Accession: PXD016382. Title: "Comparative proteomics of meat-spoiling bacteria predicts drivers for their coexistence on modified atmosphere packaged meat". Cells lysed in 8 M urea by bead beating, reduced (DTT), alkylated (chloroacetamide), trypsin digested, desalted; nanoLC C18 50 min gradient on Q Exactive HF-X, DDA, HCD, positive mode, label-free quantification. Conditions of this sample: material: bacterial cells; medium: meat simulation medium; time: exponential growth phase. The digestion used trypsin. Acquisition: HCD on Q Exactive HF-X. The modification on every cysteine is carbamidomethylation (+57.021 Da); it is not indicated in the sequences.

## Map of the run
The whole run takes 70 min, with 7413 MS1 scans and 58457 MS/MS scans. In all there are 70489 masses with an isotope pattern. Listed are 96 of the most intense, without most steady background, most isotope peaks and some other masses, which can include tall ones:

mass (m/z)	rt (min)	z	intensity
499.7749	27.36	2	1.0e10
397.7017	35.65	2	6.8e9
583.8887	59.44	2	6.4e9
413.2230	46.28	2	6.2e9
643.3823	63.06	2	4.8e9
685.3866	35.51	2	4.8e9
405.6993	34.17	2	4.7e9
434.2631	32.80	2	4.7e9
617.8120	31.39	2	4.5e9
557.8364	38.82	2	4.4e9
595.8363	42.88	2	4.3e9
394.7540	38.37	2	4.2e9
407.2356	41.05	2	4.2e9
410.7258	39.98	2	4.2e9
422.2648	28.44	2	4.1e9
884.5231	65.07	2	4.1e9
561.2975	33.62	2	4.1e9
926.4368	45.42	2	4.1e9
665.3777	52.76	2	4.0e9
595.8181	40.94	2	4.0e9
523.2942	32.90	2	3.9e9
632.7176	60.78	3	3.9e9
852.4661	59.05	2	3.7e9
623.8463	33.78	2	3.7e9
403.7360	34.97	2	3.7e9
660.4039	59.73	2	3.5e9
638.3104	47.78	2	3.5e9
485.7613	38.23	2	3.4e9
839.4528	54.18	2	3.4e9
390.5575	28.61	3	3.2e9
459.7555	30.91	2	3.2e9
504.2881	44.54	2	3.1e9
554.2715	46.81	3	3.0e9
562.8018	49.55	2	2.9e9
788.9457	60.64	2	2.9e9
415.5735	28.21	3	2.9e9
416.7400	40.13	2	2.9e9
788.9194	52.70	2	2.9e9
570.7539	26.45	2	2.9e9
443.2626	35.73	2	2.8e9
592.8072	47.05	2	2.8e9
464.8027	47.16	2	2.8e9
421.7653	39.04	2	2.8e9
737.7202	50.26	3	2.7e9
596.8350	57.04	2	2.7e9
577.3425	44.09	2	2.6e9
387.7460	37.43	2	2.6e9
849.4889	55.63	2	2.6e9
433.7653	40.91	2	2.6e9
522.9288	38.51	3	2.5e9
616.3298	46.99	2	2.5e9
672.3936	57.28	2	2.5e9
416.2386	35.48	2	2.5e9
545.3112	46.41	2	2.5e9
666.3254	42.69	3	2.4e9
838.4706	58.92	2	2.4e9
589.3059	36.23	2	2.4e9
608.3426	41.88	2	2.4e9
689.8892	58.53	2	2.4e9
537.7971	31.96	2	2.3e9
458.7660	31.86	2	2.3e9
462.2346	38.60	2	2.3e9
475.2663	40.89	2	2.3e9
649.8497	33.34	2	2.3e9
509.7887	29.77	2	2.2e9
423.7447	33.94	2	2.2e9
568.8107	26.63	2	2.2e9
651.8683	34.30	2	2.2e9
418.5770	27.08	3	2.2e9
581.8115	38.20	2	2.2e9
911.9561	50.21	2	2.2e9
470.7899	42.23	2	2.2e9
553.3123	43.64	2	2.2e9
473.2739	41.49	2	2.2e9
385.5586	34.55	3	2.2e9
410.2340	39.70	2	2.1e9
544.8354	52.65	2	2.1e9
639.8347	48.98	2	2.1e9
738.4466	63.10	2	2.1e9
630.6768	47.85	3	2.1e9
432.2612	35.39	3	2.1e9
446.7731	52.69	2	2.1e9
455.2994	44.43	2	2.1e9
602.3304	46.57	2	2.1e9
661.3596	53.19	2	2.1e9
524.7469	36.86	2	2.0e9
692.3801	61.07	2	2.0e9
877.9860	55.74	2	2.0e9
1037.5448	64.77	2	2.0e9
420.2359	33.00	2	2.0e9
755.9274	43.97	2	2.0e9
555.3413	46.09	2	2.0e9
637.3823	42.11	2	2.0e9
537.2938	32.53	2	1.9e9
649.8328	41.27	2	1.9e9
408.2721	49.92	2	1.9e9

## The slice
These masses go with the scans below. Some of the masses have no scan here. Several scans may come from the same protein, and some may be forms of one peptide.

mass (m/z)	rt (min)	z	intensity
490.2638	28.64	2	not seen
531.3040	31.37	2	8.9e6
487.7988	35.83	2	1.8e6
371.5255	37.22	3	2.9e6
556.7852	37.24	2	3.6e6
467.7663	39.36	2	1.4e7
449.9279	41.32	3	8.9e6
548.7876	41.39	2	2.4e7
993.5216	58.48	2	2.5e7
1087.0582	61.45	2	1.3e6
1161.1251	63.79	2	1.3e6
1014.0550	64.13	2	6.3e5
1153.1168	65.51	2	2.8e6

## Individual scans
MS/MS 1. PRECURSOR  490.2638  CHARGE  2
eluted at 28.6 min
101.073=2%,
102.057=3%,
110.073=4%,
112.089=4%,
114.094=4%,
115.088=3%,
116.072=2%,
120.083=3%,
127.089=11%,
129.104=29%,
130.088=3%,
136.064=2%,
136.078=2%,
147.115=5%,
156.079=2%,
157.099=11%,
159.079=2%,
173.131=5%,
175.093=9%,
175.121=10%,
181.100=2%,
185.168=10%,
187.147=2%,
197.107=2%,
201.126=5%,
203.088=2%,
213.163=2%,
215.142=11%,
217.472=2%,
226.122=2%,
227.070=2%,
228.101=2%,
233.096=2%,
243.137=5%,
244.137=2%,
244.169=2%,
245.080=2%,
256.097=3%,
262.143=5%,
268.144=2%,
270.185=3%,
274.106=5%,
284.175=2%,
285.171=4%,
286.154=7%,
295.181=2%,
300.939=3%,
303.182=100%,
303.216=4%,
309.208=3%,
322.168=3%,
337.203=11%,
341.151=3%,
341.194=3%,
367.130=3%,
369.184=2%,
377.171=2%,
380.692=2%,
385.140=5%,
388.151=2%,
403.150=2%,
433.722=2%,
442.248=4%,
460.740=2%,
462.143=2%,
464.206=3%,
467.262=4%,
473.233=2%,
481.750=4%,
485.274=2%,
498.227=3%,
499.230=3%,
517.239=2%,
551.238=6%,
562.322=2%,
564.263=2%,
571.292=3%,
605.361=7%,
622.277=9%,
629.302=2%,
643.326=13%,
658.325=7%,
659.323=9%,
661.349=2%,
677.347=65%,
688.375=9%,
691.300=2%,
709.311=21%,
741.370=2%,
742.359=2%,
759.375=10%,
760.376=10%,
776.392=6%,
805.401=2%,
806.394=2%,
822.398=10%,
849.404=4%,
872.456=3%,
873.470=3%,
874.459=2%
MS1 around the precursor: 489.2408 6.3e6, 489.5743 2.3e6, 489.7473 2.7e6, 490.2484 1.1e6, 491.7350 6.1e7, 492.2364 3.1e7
What each peak is: 175.121 -> y1 +R | 303.182 -> y2 +Q | 433.722 -> y7(2+) | 215.142 -> b2 +IT | 564.263 -> b5 +M(ox)AM | 677.347 -> b6 +I | 805.401 -> b7 +Q | 285.171 -> y2-18 | 286.154 -> y2-17 | 849.404 -> y7-17 | 187.147 -> a2 | 481.750 -> p-17(2+) | 101.073 -> immonium Q | 112.089 -> immonium R-17
Possible peptides:
1) ITM(ox)AMIQR, 65%
2) ITMAM(ox)IQR, 15%
3) other, 20%

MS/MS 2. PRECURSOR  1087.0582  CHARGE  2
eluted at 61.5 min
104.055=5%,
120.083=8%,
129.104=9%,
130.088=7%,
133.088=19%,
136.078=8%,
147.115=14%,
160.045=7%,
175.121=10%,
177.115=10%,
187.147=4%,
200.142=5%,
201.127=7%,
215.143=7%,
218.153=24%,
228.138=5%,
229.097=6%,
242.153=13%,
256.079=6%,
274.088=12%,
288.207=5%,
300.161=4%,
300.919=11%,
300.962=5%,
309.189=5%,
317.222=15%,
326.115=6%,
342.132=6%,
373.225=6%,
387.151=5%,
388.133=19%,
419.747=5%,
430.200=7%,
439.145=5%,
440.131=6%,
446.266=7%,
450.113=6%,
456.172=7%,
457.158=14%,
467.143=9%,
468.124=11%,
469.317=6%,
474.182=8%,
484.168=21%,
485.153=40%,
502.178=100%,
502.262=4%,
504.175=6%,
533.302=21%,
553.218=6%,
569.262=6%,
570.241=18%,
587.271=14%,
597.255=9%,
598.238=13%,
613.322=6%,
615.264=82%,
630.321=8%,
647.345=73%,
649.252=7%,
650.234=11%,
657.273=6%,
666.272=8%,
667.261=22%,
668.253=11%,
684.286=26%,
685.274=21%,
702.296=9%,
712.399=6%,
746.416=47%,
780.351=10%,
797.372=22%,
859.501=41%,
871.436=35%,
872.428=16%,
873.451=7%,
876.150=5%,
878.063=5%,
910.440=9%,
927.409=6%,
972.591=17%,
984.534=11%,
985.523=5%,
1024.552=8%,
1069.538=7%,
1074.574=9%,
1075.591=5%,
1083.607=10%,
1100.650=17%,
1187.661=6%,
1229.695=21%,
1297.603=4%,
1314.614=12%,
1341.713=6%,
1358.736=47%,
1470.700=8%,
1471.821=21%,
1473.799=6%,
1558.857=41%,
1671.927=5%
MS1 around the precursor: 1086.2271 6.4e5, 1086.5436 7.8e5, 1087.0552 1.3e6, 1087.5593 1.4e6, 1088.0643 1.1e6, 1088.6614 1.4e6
What each peak is: no ion series assigned
Possible peptides: no confident match

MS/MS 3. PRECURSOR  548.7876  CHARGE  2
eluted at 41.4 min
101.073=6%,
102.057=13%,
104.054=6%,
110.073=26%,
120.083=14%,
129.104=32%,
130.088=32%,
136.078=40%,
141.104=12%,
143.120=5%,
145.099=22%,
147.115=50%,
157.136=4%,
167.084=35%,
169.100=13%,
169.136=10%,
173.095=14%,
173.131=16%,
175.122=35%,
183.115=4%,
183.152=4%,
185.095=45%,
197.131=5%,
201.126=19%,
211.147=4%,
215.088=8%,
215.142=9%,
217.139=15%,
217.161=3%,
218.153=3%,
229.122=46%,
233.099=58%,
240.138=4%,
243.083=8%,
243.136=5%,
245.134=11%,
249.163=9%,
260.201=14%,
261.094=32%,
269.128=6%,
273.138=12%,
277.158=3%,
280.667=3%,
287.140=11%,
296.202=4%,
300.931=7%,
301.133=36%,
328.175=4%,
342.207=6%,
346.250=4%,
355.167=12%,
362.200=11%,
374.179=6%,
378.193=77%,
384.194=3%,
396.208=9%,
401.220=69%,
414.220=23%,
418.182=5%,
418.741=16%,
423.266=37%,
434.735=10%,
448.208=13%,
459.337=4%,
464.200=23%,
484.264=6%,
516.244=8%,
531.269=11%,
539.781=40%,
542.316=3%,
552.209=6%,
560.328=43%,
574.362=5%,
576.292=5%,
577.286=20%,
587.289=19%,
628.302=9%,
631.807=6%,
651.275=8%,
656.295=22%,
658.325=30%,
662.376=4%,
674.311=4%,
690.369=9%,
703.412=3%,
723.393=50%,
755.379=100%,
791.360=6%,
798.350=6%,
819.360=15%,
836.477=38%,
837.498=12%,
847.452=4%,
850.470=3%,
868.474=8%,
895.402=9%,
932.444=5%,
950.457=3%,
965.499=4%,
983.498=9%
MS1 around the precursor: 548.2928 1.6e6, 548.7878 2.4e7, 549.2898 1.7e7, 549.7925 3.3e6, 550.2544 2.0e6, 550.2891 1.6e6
What each peak is: 147.115 -> y1 +K | 260.201 -> y2 +L | 423.266 -> y3 +Y | 560.328 -> y4 +H | 280.667 -> y4(2+) | 723.393 -> y5 +Y | 362.200 -> y5(2+) | 836.477 -> y6 +L | 418.741 -> y6(2+) | 484.264 -> y7(2+) +M | 261.094 -> b2 +EM | 374.179 -> b3 +L | 674.311 -> b5 +YH | 950.457 -> b7 +YL | 129.104 -> y1-18 | 130.088 -> y1-17 | 542.316 -> y4-18 | 243.083 -> b2-18 | 656.295 -> b5-18 | 819.360 -> b6-18 | 932.444 -> b7-18 | 102.057 -> a1 | 233.099 -> a2 | 539.781 -> p-18(2+) | 414.220 -> internal LYH | 464.200 -> internal YHY | 577.286 -> internal LYHY | 104.054 -> immonium M | 110.073 -> immonium H | 136.078 -> immonium Y
Possible peptides:
1) EMLYHYLK, 99%
Apparently also in the isolation window: IDLPAADPER (2+, m/z 548.80): 175.122 -> y1 | 229.122 -> b2 | 342.207 -> b3 | 401.220 -> y3 | 587.289 -> y5 | 658.325 -> y6 | 755.379 -> y7 | 983.498 -> y9

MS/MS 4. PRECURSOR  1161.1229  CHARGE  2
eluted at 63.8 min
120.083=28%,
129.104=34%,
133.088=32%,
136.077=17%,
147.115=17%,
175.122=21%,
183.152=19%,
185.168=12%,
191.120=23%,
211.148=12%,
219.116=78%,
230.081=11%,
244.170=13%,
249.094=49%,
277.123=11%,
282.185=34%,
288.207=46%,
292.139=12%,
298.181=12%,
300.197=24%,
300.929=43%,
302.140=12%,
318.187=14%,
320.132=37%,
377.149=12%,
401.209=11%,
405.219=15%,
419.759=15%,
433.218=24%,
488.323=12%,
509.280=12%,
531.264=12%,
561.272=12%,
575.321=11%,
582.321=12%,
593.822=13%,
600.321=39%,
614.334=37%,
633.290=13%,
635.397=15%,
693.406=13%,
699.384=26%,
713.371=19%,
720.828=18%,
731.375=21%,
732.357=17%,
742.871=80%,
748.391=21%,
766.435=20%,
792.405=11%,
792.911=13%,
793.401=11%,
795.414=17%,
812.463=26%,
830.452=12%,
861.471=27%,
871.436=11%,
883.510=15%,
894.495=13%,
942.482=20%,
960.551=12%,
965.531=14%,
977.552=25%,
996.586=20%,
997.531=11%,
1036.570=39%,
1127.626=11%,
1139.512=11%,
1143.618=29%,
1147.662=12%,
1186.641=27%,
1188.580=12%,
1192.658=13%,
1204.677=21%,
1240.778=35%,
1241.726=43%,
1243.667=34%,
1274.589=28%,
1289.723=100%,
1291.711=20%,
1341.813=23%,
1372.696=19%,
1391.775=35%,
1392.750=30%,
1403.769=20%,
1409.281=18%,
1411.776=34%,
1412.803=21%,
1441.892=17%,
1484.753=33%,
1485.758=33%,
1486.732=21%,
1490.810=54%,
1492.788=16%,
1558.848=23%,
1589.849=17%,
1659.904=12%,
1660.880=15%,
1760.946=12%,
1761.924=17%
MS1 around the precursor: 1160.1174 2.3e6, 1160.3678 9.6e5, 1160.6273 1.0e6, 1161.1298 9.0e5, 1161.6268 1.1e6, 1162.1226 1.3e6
What each peak is: 147.115 -> y1 +K | 244.170 -> y2 +P | 600.321 -> y5 +NNQ | 699.384 -> y6 +V | 812.463 -> y7 +L | 883.510 -> y8 +A | 996.586 -> y9 +L | 1127.626 -> y10 +M | 1411.776 -> y13 +GIN | 1558.848 -> y14 +F | 1659.904 -> y15 +T | 830.452 -> y15(2+) | 1760.946 -> y16 +T | 249.094 -> b2 +M(ox)T | 320.132 -> b3 +A | 433.218 -> b4 +L | 561.272 -> b5 +Q | 129.104 -> y1-18 | 292.139 -> a3 | 405.219 -> a4 | 120.083 -> immonium F
Possible peptides:
1) M(ox)TALQTTFGINMLALVNNQPK, 99%
Apparently also in the isolation window: VSIVGSGMVSNPGVAAQMFTVLR (2+, m/z 1160.61): 175.122 -> y1 | 288.207 -> y2 | 300.197 -> b3 | 488.323 -> y4 | 635.397 -> y5 | 766.435 -> y6 | 894.495 -> y7 | 965.531 -> y8 | 1036.570 -> y9 | 1192.658 -> y11 | 1589.849 -> y15

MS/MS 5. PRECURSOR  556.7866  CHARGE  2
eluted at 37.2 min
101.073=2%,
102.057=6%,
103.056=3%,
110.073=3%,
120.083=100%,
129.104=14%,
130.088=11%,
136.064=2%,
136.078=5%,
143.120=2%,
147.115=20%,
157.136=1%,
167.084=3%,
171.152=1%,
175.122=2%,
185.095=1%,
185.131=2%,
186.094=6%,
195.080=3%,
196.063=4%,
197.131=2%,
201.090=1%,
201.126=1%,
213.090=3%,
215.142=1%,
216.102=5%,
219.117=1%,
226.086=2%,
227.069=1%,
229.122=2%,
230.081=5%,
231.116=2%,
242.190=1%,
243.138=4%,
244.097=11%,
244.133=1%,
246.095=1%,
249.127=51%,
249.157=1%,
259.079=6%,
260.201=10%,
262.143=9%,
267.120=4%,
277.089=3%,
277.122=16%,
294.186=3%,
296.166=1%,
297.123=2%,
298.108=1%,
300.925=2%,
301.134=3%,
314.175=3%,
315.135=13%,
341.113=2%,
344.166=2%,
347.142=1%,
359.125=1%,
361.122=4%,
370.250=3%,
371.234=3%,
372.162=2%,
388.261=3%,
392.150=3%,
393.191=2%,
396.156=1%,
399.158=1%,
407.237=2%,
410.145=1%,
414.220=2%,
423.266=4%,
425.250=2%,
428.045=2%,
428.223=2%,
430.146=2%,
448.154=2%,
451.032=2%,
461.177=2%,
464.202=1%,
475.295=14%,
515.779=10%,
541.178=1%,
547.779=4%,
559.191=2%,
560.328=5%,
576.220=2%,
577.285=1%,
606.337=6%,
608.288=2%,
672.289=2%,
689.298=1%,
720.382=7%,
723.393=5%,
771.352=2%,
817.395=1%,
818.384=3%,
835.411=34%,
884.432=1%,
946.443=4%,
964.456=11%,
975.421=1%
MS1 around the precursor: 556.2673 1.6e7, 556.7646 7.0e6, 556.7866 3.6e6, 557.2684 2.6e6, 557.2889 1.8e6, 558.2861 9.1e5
Compared with scan 3, this peptide measures about 16.00 Da heavier. The peaks in common include scan 3's y1, y2, y3, y4 and y5. Shifted by that mass: that scan's b2 to 277.089.
What each peak is: 147.115 -> y1 +K | 260.201 -> y2 +L | 423.266 -> y3 +Y | 560.328 -> y4 +H | 723.393 -> y5 +Y | 277.089 -> b2 +EM(ox) | 129.104 -> y1-18 | 130.088 -> y1-17 | 242.190 -> y2-18 | 213.090 -> b2-64 | 259.079 -> b2-18 | 372.162 -> b3-18 | 672.289 -> b5-18 | 102.057 -> a1 | 547.779 -> p-18(2+) | 110.073 -> immonium H | 136.078 -> immonium Y
Possible peptides:
1) EM(ox)LYHYLK, 99%
Apparently also in the isolation window: FEDNMSQIK (2+, m/z 556.27): 277.122 -> b2 | 388.261 -> y3 | 392.150 -> b3 | 475.295 -> y4 | 606.337 -> y5 | 720.382 -> y6 | 835.411 -> y7 | 964.456 -> y8

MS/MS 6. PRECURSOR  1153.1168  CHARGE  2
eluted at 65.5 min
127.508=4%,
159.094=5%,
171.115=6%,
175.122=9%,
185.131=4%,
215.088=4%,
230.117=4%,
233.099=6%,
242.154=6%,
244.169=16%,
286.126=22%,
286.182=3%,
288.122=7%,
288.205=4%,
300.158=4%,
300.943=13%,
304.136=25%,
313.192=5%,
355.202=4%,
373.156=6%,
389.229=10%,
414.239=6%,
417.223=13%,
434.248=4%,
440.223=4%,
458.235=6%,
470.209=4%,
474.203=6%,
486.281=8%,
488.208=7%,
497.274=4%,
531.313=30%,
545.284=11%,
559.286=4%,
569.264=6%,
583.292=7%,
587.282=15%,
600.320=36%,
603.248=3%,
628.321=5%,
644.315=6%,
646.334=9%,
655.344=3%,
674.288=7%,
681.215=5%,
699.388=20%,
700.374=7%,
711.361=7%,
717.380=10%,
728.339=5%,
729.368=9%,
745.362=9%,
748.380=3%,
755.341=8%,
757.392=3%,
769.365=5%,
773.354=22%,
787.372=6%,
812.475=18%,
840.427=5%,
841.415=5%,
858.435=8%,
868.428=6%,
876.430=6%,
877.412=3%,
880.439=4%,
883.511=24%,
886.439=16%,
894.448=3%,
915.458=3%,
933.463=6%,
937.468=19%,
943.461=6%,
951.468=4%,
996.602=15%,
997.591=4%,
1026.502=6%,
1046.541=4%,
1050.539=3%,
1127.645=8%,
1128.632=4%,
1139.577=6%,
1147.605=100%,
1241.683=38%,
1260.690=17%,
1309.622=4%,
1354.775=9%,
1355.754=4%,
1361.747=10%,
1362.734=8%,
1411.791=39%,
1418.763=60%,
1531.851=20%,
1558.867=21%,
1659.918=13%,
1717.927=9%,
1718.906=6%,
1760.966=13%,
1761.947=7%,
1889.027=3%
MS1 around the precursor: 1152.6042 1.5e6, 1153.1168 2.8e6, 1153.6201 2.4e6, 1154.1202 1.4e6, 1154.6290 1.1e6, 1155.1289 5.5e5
Relative to scan 4, this peptide measures about 16.01 Da lighter. Shared peaks include scan 4's y7, y8, y9, y10, y13, y14, y15 and y16.
What each peak is: 244.169 -> y2 +PK | 486.281 -> y4 +NQ | 600.320 -> y5 +N | 699.388 -> y6 +V | 812.475 -> y7 +L | 883.511 -> y8 +A | 996.602 -> y9 +L | 1127.645 -> y10 +M | 1241.683 -> y11 +N | 1354.775 -> y12 +I | 1411.791 -> y13 +G | 1558.867 -> y14 +F | 1659.918 -> y15 +T | 1760.966 -> y16 +T | 1889.027 -> y17 +Q | 233.099 -> b2 +MT | 304.136 -> b3 +A | 417.223 -> b4 +L | 545.284 -> b5 +Q | 646.334 -> b6 +T | 894.448 -> b8 +TF | 951.468 -> b9 +G | 355.202 -> y3-17 | 583.292 -> y5-17 | 215.088 -> b2-18 | 286.126 -> b3-18 | 628.321 -> b6-18 | 729.368 -> b7-18 | 876.430 -> b8-18 | 933.463 -> b9-18 | 1046.541 -> b10-18 | 389.229 -> a4 | 286.182 -> internal TAL | 313.192 -> internal ALQ | 414.239 -> internal TALQ
Possible peptides:
1) MTALQTTFGINMLALVNNQPK, 90%

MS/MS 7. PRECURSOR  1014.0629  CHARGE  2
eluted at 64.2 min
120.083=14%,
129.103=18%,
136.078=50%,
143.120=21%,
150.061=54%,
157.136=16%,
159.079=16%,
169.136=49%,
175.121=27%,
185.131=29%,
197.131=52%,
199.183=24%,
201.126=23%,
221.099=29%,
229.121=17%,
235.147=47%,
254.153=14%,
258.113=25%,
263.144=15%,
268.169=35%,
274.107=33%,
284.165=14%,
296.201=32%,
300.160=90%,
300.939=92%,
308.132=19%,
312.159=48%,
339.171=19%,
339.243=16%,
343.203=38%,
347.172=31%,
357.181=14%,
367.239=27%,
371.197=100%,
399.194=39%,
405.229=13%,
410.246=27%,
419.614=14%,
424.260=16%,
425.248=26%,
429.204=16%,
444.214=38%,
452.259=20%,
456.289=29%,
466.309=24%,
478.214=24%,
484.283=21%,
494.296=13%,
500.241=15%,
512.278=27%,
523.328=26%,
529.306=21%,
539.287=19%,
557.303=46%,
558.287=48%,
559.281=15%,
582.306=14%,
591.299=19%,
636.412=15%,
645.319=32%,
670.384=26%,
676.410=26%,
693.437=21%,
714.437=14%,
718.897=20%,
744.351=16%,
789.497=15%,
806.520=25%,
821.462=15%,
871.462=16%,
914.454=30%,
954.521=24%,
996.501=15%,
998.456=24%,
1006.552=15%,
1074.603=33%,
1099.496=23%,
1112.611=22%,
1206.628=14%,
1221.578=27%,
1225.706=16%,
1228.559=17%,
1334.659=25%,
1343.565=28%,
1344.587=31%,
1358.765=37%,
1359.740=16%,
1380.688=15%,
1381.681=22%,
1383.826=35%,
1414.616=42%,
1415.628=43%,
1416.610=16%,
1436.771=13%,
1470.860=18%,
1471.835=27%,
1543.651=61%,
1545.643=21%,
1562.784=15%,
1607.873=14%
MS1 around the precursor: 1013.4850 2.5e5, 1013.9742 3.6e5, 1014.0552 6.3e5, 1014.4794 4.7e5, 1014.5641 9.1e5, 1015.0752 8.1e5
What each peak is: 150.061 -> y1 +M | 221.099 -> y2 +A | 308.132 -> y3 +S | 1221.578 -> y11 | 1334.659 -> y12 +L | 268.169 -> b3 +GLP | 367.239 -> b4 +V | 466.309 -> b5 +V | 693.437 -> b7 +NL | 806.520 -> b8 +L | 871.462 -> y16-18(2+) | 676.410 -> b7-17 | 789.497 -> b8-17 | 143.120 -> a2 | 339.243 -> a4
Possible peptides:
1) GLPVVNLLGIEKDEEISAM, 75%
2) other, 25%

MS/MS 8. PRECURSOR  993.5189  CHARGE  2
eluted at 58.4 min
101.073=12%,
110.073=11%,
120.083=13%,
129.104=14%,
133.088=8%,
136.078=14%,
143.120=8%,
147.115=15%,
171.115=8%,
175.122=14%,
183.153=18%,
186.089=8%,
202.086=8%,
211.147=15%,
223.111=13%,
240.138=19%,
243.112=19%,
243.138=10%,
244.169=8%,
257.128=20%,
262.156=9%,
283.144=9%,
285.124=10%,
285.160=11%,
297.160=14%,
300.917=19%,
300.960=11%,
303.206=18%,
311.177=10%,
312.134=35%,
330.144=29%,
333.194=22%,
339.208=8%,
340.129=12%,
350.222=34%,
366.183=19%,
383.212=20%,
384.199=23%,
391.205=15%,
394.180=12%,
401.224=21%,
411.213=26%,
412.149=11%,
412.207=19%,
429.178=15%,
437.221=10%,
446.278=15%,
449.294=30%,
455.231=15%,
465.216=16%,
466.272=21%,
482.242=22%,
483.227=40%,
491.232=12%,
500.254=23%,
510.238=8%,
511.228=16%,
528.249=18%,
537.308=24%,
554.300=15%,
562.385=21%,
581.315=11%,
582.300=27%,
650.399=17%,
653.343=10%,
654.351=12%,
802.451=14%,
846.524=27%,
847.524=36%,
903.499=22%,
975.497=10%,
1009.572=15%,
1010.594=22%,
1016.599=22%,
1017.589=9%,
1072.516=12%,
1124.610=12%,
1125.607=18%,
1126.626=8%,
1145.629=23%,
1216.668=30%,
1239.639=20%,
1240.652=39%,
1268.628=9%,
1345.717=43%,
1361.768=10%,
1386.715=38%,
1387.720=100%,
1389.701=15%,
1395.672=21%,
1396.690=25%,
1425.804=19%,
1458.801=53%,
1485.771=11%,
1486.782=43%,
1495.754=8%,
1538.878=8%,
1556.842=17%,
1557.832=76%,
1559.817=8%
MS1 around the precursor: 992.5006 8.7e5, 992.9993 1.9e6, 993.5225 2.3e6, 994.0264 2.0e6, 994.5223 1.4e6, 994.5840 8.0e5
What each peak is: 175.122 -> y1 +R | 262.156 -> y2 +S | 333.194 -> y3 +A | 446.278 -> y4 +I | 802.451 -> y7 +NEI | 903.499 -> y8 +T | 1016.599 -> y9 +L | 1145.629 -> y10 +E | 1216.668 -> y11 +A | 1345.717 -> y12 +E | 1458.801 -> y13 +I | 429.178 -> b4 | 528.249 -> b5 +V | 340.129 -> b3-18 | 412.149 -> b4-17 | 510.238 -> b5-18 | 511.228 -> b5-17 | 330.144 -> a3 | 285.160 -> internal NAV
Possible peptides:
1) ENNAVIEAELTNEIIASR, 90%
Apparently also in the isolation window: AGNSVAVFDDYPVLAYGVK (2+, m/z 993.02): 147.115 -> y1 | 243.112 -> b3 | 303.206 -> y3 | 466.272 -> y4 | 500.254 -> b6 | 537.308 -> y5 | 650.399 -> y6 | 846.524 -> y8 | 1124.610 -> y10 | 1239.639 -> y11 | 1386.715 -> y12

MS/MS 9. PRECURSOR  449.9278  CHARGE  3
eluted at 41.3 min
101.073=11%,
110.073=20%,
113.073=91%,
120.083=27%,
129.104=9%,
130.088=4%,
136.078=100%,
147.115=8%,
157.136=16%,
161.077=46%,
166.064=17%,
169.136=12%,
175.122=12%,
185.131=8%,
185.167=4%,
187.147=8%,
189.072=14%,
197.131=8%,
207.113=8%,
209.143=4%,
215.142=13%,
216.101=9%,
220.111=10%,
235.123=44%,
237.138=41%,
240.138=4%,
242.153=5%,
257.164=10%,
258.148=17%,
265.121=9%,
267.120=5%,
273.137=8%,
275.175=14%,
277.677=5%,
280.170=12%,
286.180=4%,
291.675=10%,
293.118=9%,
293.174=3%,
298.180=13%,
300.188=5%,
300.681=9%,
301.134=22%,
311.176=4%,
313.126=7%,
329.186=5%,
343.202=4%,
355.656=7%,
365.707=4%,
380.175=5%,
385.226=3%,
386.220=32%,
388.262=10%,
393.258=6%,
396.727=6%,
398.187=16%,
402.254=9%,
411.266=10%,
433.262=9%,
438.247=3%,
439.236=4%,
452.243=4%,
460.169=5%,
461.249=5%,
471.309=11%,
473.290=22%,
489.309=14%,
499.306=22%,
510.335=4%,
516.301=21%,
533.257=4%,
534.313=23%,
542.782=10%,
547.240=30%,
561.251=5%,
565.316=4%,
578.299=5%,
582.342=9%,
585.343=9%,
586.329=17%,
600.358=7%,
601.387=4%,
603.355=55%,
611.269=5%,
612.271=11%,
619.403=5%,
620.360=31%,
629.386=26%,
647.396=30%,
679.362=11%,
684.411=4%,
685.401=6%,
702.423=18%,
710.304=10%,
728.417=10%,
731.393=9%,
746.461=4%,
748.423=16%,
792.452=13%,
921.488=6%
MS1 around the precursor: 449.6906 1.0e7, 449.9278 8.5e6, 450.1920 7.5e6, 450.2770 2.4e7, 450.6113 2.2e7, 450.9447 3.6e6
What each peak is: 175.122 -> y1 +R | 402.254 -> y3 +NI | 473.290 -> y4 +A | 620.360 -> y5 +F | 748.423 -> y6 +Q | 386.220 -> b3 +RTQ | 499.306 -> b4 +L | 600.358 -> b5 +T | 300.681 -> b5(2+) | 728.417 -> b6 +Q | 438.247 -> b7(2+) +F | 385.226 -> y3-17 | 731.393 -> y6-17 | 582.342 -> b5-18 | 291.675 -> b5-18(2+) | 471.309 -> a4 | 101.073 -> immonium Q | 120.083 -> immonium F
Possible peptides:
1) RTQLTQFANIR, 99%
Apparently also in the isolation window: VHPVTLVNTLQK (3+, m/z 450.28): 147.115 -> y1 | 237.138 -> b2 | 275.175 -> y2 | 388.262 -> y3 | 433.262 -> b4 | 489.309 -> y4 | 534.313 -> b5 | 603.355 -> y5 | 647.396 -> b6 | 702.423 -> y6

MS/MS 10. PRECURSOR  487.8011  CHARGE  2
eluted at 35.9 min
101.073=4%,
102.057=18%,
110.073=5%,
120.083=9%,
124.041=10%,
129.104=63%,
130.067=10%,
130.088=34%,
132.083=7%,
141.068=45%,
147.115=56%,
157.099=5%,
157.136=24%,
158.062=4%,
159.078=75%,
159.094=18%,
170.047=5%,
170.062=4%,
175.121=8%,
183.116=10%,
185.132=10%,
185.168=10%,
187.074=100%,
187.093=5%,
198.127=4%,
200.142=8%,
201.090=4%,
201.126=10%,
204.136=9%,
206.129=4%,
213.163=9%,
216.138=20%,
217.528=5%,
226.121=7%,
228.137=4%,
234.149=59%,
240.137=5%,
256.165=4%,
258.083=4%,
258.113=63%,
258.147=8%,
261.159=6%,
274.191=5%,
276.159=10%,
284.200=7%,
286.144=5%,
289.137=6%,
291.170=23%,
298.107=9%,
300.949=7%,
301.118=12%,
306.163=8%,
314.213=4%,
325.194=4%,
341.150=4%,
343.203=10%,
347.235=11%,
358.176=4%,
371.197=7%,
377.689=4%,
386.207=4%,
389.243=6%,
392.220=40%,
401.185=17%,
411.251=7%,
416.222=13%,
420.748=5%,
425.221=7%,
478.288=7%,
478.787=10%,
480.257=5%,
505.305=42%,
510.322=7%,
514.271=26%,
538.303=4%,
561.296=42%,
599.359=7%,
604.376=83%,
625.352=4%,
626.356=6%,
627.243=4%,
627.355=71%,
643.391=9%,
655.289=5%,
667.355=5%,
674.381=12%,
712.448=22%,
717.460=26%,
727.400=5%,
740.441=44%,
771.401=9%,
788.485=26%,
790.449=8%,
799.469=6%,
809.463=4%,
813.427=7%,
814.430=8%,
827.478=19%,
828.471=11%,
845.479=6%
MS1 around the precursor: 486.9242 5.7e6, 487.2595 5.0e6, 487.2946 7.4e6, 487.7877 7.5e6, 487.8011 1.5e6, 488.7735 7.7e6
What each peak is: 147.115 -> y1 +K | 276.159 -> y2 +E | 389.243 -> y3 +L | 604.376 -> y5 +KS | 717.460 -> y6 +I | 258.147 -> b2 +KE | 129.104 -> y1-18 | 130.088 -> y1-17 | 240.137 -> b2-18 | 102.057 -> immonium E
Possible peptides:
1) KEIKSLEK, 35%
2) REDLLLSK at M+1, 25%
3) other, 40%
Apparently also in the isolation window: VGTM(ox)GALSTDVHVR (3+, m/z 486.92): 157.099 -> b2 | 175.121 -> y1 | 274.191 -> y2 | 411.251 -> y3 | 510.322 -> y4 | 625.352 -> y5 | 813.427 -> y7

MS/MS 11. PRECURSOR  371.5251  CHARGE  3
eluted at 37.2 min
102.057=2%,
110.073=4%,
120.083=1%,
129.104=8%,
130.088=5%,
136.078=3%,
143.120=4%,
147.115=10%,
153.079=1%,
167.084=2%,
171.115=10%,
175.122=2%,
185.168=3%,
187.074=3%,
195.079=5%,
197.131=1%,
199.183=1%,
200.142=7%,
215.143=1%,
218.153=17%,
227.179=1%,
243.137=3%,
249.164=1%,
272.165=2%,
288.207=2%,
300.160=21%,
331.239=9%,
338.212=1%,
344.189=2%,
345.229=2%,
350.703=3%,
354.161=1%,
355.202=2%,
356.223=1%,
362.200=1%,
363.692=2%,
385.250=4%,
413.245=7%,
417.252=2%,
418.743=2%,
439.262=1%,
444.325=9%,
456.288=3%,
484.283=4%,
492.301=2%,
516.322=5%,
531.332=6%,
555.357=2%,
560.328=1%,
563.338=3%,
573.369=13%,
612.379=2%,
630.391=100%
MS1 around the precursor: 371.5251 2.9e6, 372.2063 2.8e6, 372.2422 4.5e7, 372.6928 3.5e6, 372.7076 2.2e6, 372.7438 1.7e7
Against scan 3, the neutral mass is about 15.99 Da heavier. Recurring here: that scan's y1, y4, y5(2+) and y6(2+).
What each peak is: 147.115 -> y1 +K | 560.328 -> y4 +HYL | 362.200 -> y5(2+) +Y | 418.743 -> y6(2+) +L | 130.088 -> y1-17 | 102.057 -> a1 | 110.073 -> immonium H | 136.078 -> immonium Y
Possible peptides:
1) EM(ox)LYHYLK, 90%

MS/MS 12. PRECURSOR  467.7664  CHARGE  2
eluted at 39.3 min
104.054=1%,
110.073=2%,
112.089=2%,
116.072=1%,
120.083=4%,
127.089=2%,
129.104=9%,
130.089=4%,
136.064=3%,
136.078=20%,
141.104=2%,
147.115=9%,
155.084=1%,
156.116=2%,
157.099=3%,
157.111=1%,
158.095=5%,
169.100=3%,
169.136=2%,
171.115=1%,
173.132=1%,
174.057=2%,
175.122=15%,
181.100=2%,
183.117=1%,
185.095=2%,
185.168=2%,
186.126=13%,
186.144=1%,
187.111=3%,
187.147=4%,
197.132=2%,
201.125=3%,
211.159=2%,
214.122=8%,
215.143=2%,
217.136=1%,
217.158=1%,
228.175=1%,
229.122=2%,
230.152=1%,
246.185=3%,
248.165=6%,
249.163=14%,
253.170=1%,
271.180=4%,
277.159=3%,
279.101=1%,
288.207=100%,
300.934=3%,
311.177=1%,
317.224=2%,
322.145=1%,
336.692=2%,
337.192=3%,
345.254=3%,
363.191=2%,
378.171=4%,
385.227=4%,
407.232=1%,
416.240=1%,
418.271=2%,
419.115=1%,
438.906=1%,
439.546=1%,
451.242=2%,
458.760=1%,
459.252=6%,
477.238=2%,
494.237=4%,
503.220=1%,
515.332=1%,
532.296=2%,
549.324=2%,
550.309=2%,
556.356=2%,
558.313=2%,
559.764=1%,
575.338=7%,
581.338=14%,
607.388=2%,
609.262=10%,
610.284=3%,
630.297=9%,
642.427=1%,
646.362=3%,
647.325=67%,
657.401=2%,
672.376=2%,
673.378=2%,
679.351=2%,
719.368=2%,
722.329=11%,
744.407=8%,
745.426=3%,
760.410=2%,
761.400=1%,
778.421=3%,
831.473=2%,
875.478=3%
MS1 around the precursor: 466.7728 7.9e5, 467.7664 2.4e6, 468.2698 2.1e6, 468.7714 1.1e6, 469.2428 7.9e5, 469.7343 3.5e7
What each peak is: 175.122 -> y1 +R | 288.207 -> y2 +L | 550.309 -> y4 +FD | 679.351 -> y5 +E | 778.421 -> y6 +V | 385.227 -> b3 +RVE | 532.296 -> b4 +F | 647.325 -> b5 +D | 760.410 -> b6 +L | 157.111 -> y1-18 | 158.095 -> y1-17 | 271.180 -> y2-17 | 761.400 -> y6-17 | 630.297 -> b5-17 | 458.760 -> p-18(2+) | 459.252 -> p-17(2+) | 201.125 -> internal VE-28 | 229.122 -> internal VE | 112.089 -> immonium R-17 | 120.083 -> immonium F
Possible peptides:
1) RVEFDLR, 99%

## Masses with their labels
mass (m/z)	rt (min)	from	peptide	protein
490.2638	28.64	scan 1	ITM(ox)AMIQR (site uncertain)	secA
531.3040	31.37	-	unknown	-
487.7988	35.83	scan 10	KEIKSLEK (only a guess)	secA, if the peptide is right
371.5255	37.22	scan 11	EM(ox)LYHYLK	gyrA
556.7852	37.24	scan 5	EM(ox)LYHYLK	gyrA
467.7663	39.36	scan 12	RVEFDLR	gyrA
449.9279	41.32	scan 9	RTQLTQFANIR	gyrA
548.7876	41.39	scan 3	EMLYHYLK	gyrA
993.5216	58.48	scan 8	ENNAVIEAELTNEIIASR	TM2 domain-containing protein (A0A1D2KJI8)
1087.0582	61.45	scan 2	unknown	-
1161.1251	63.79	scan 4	M(ox)TALQTTFGINMLALVNNQPK	gyrA
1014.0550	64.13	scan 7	GLPVVNLLGIEKDEEISAM (uncertain)	gyrA, if the peptide is right
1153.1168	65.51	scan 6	MTALQTTFGINMLALVNNQPK	gyrA

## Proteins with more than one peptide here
- Scans 3, 4, 5, 6, 9, 11 and 12: 4 peptides of DNA gyrase subunit A (gyrA, A0A2X0Q2P5). These scans cover residues 323-343, 349-356, 365-371 and 624-634 of its 847 residues. Scan 7 may belong here too.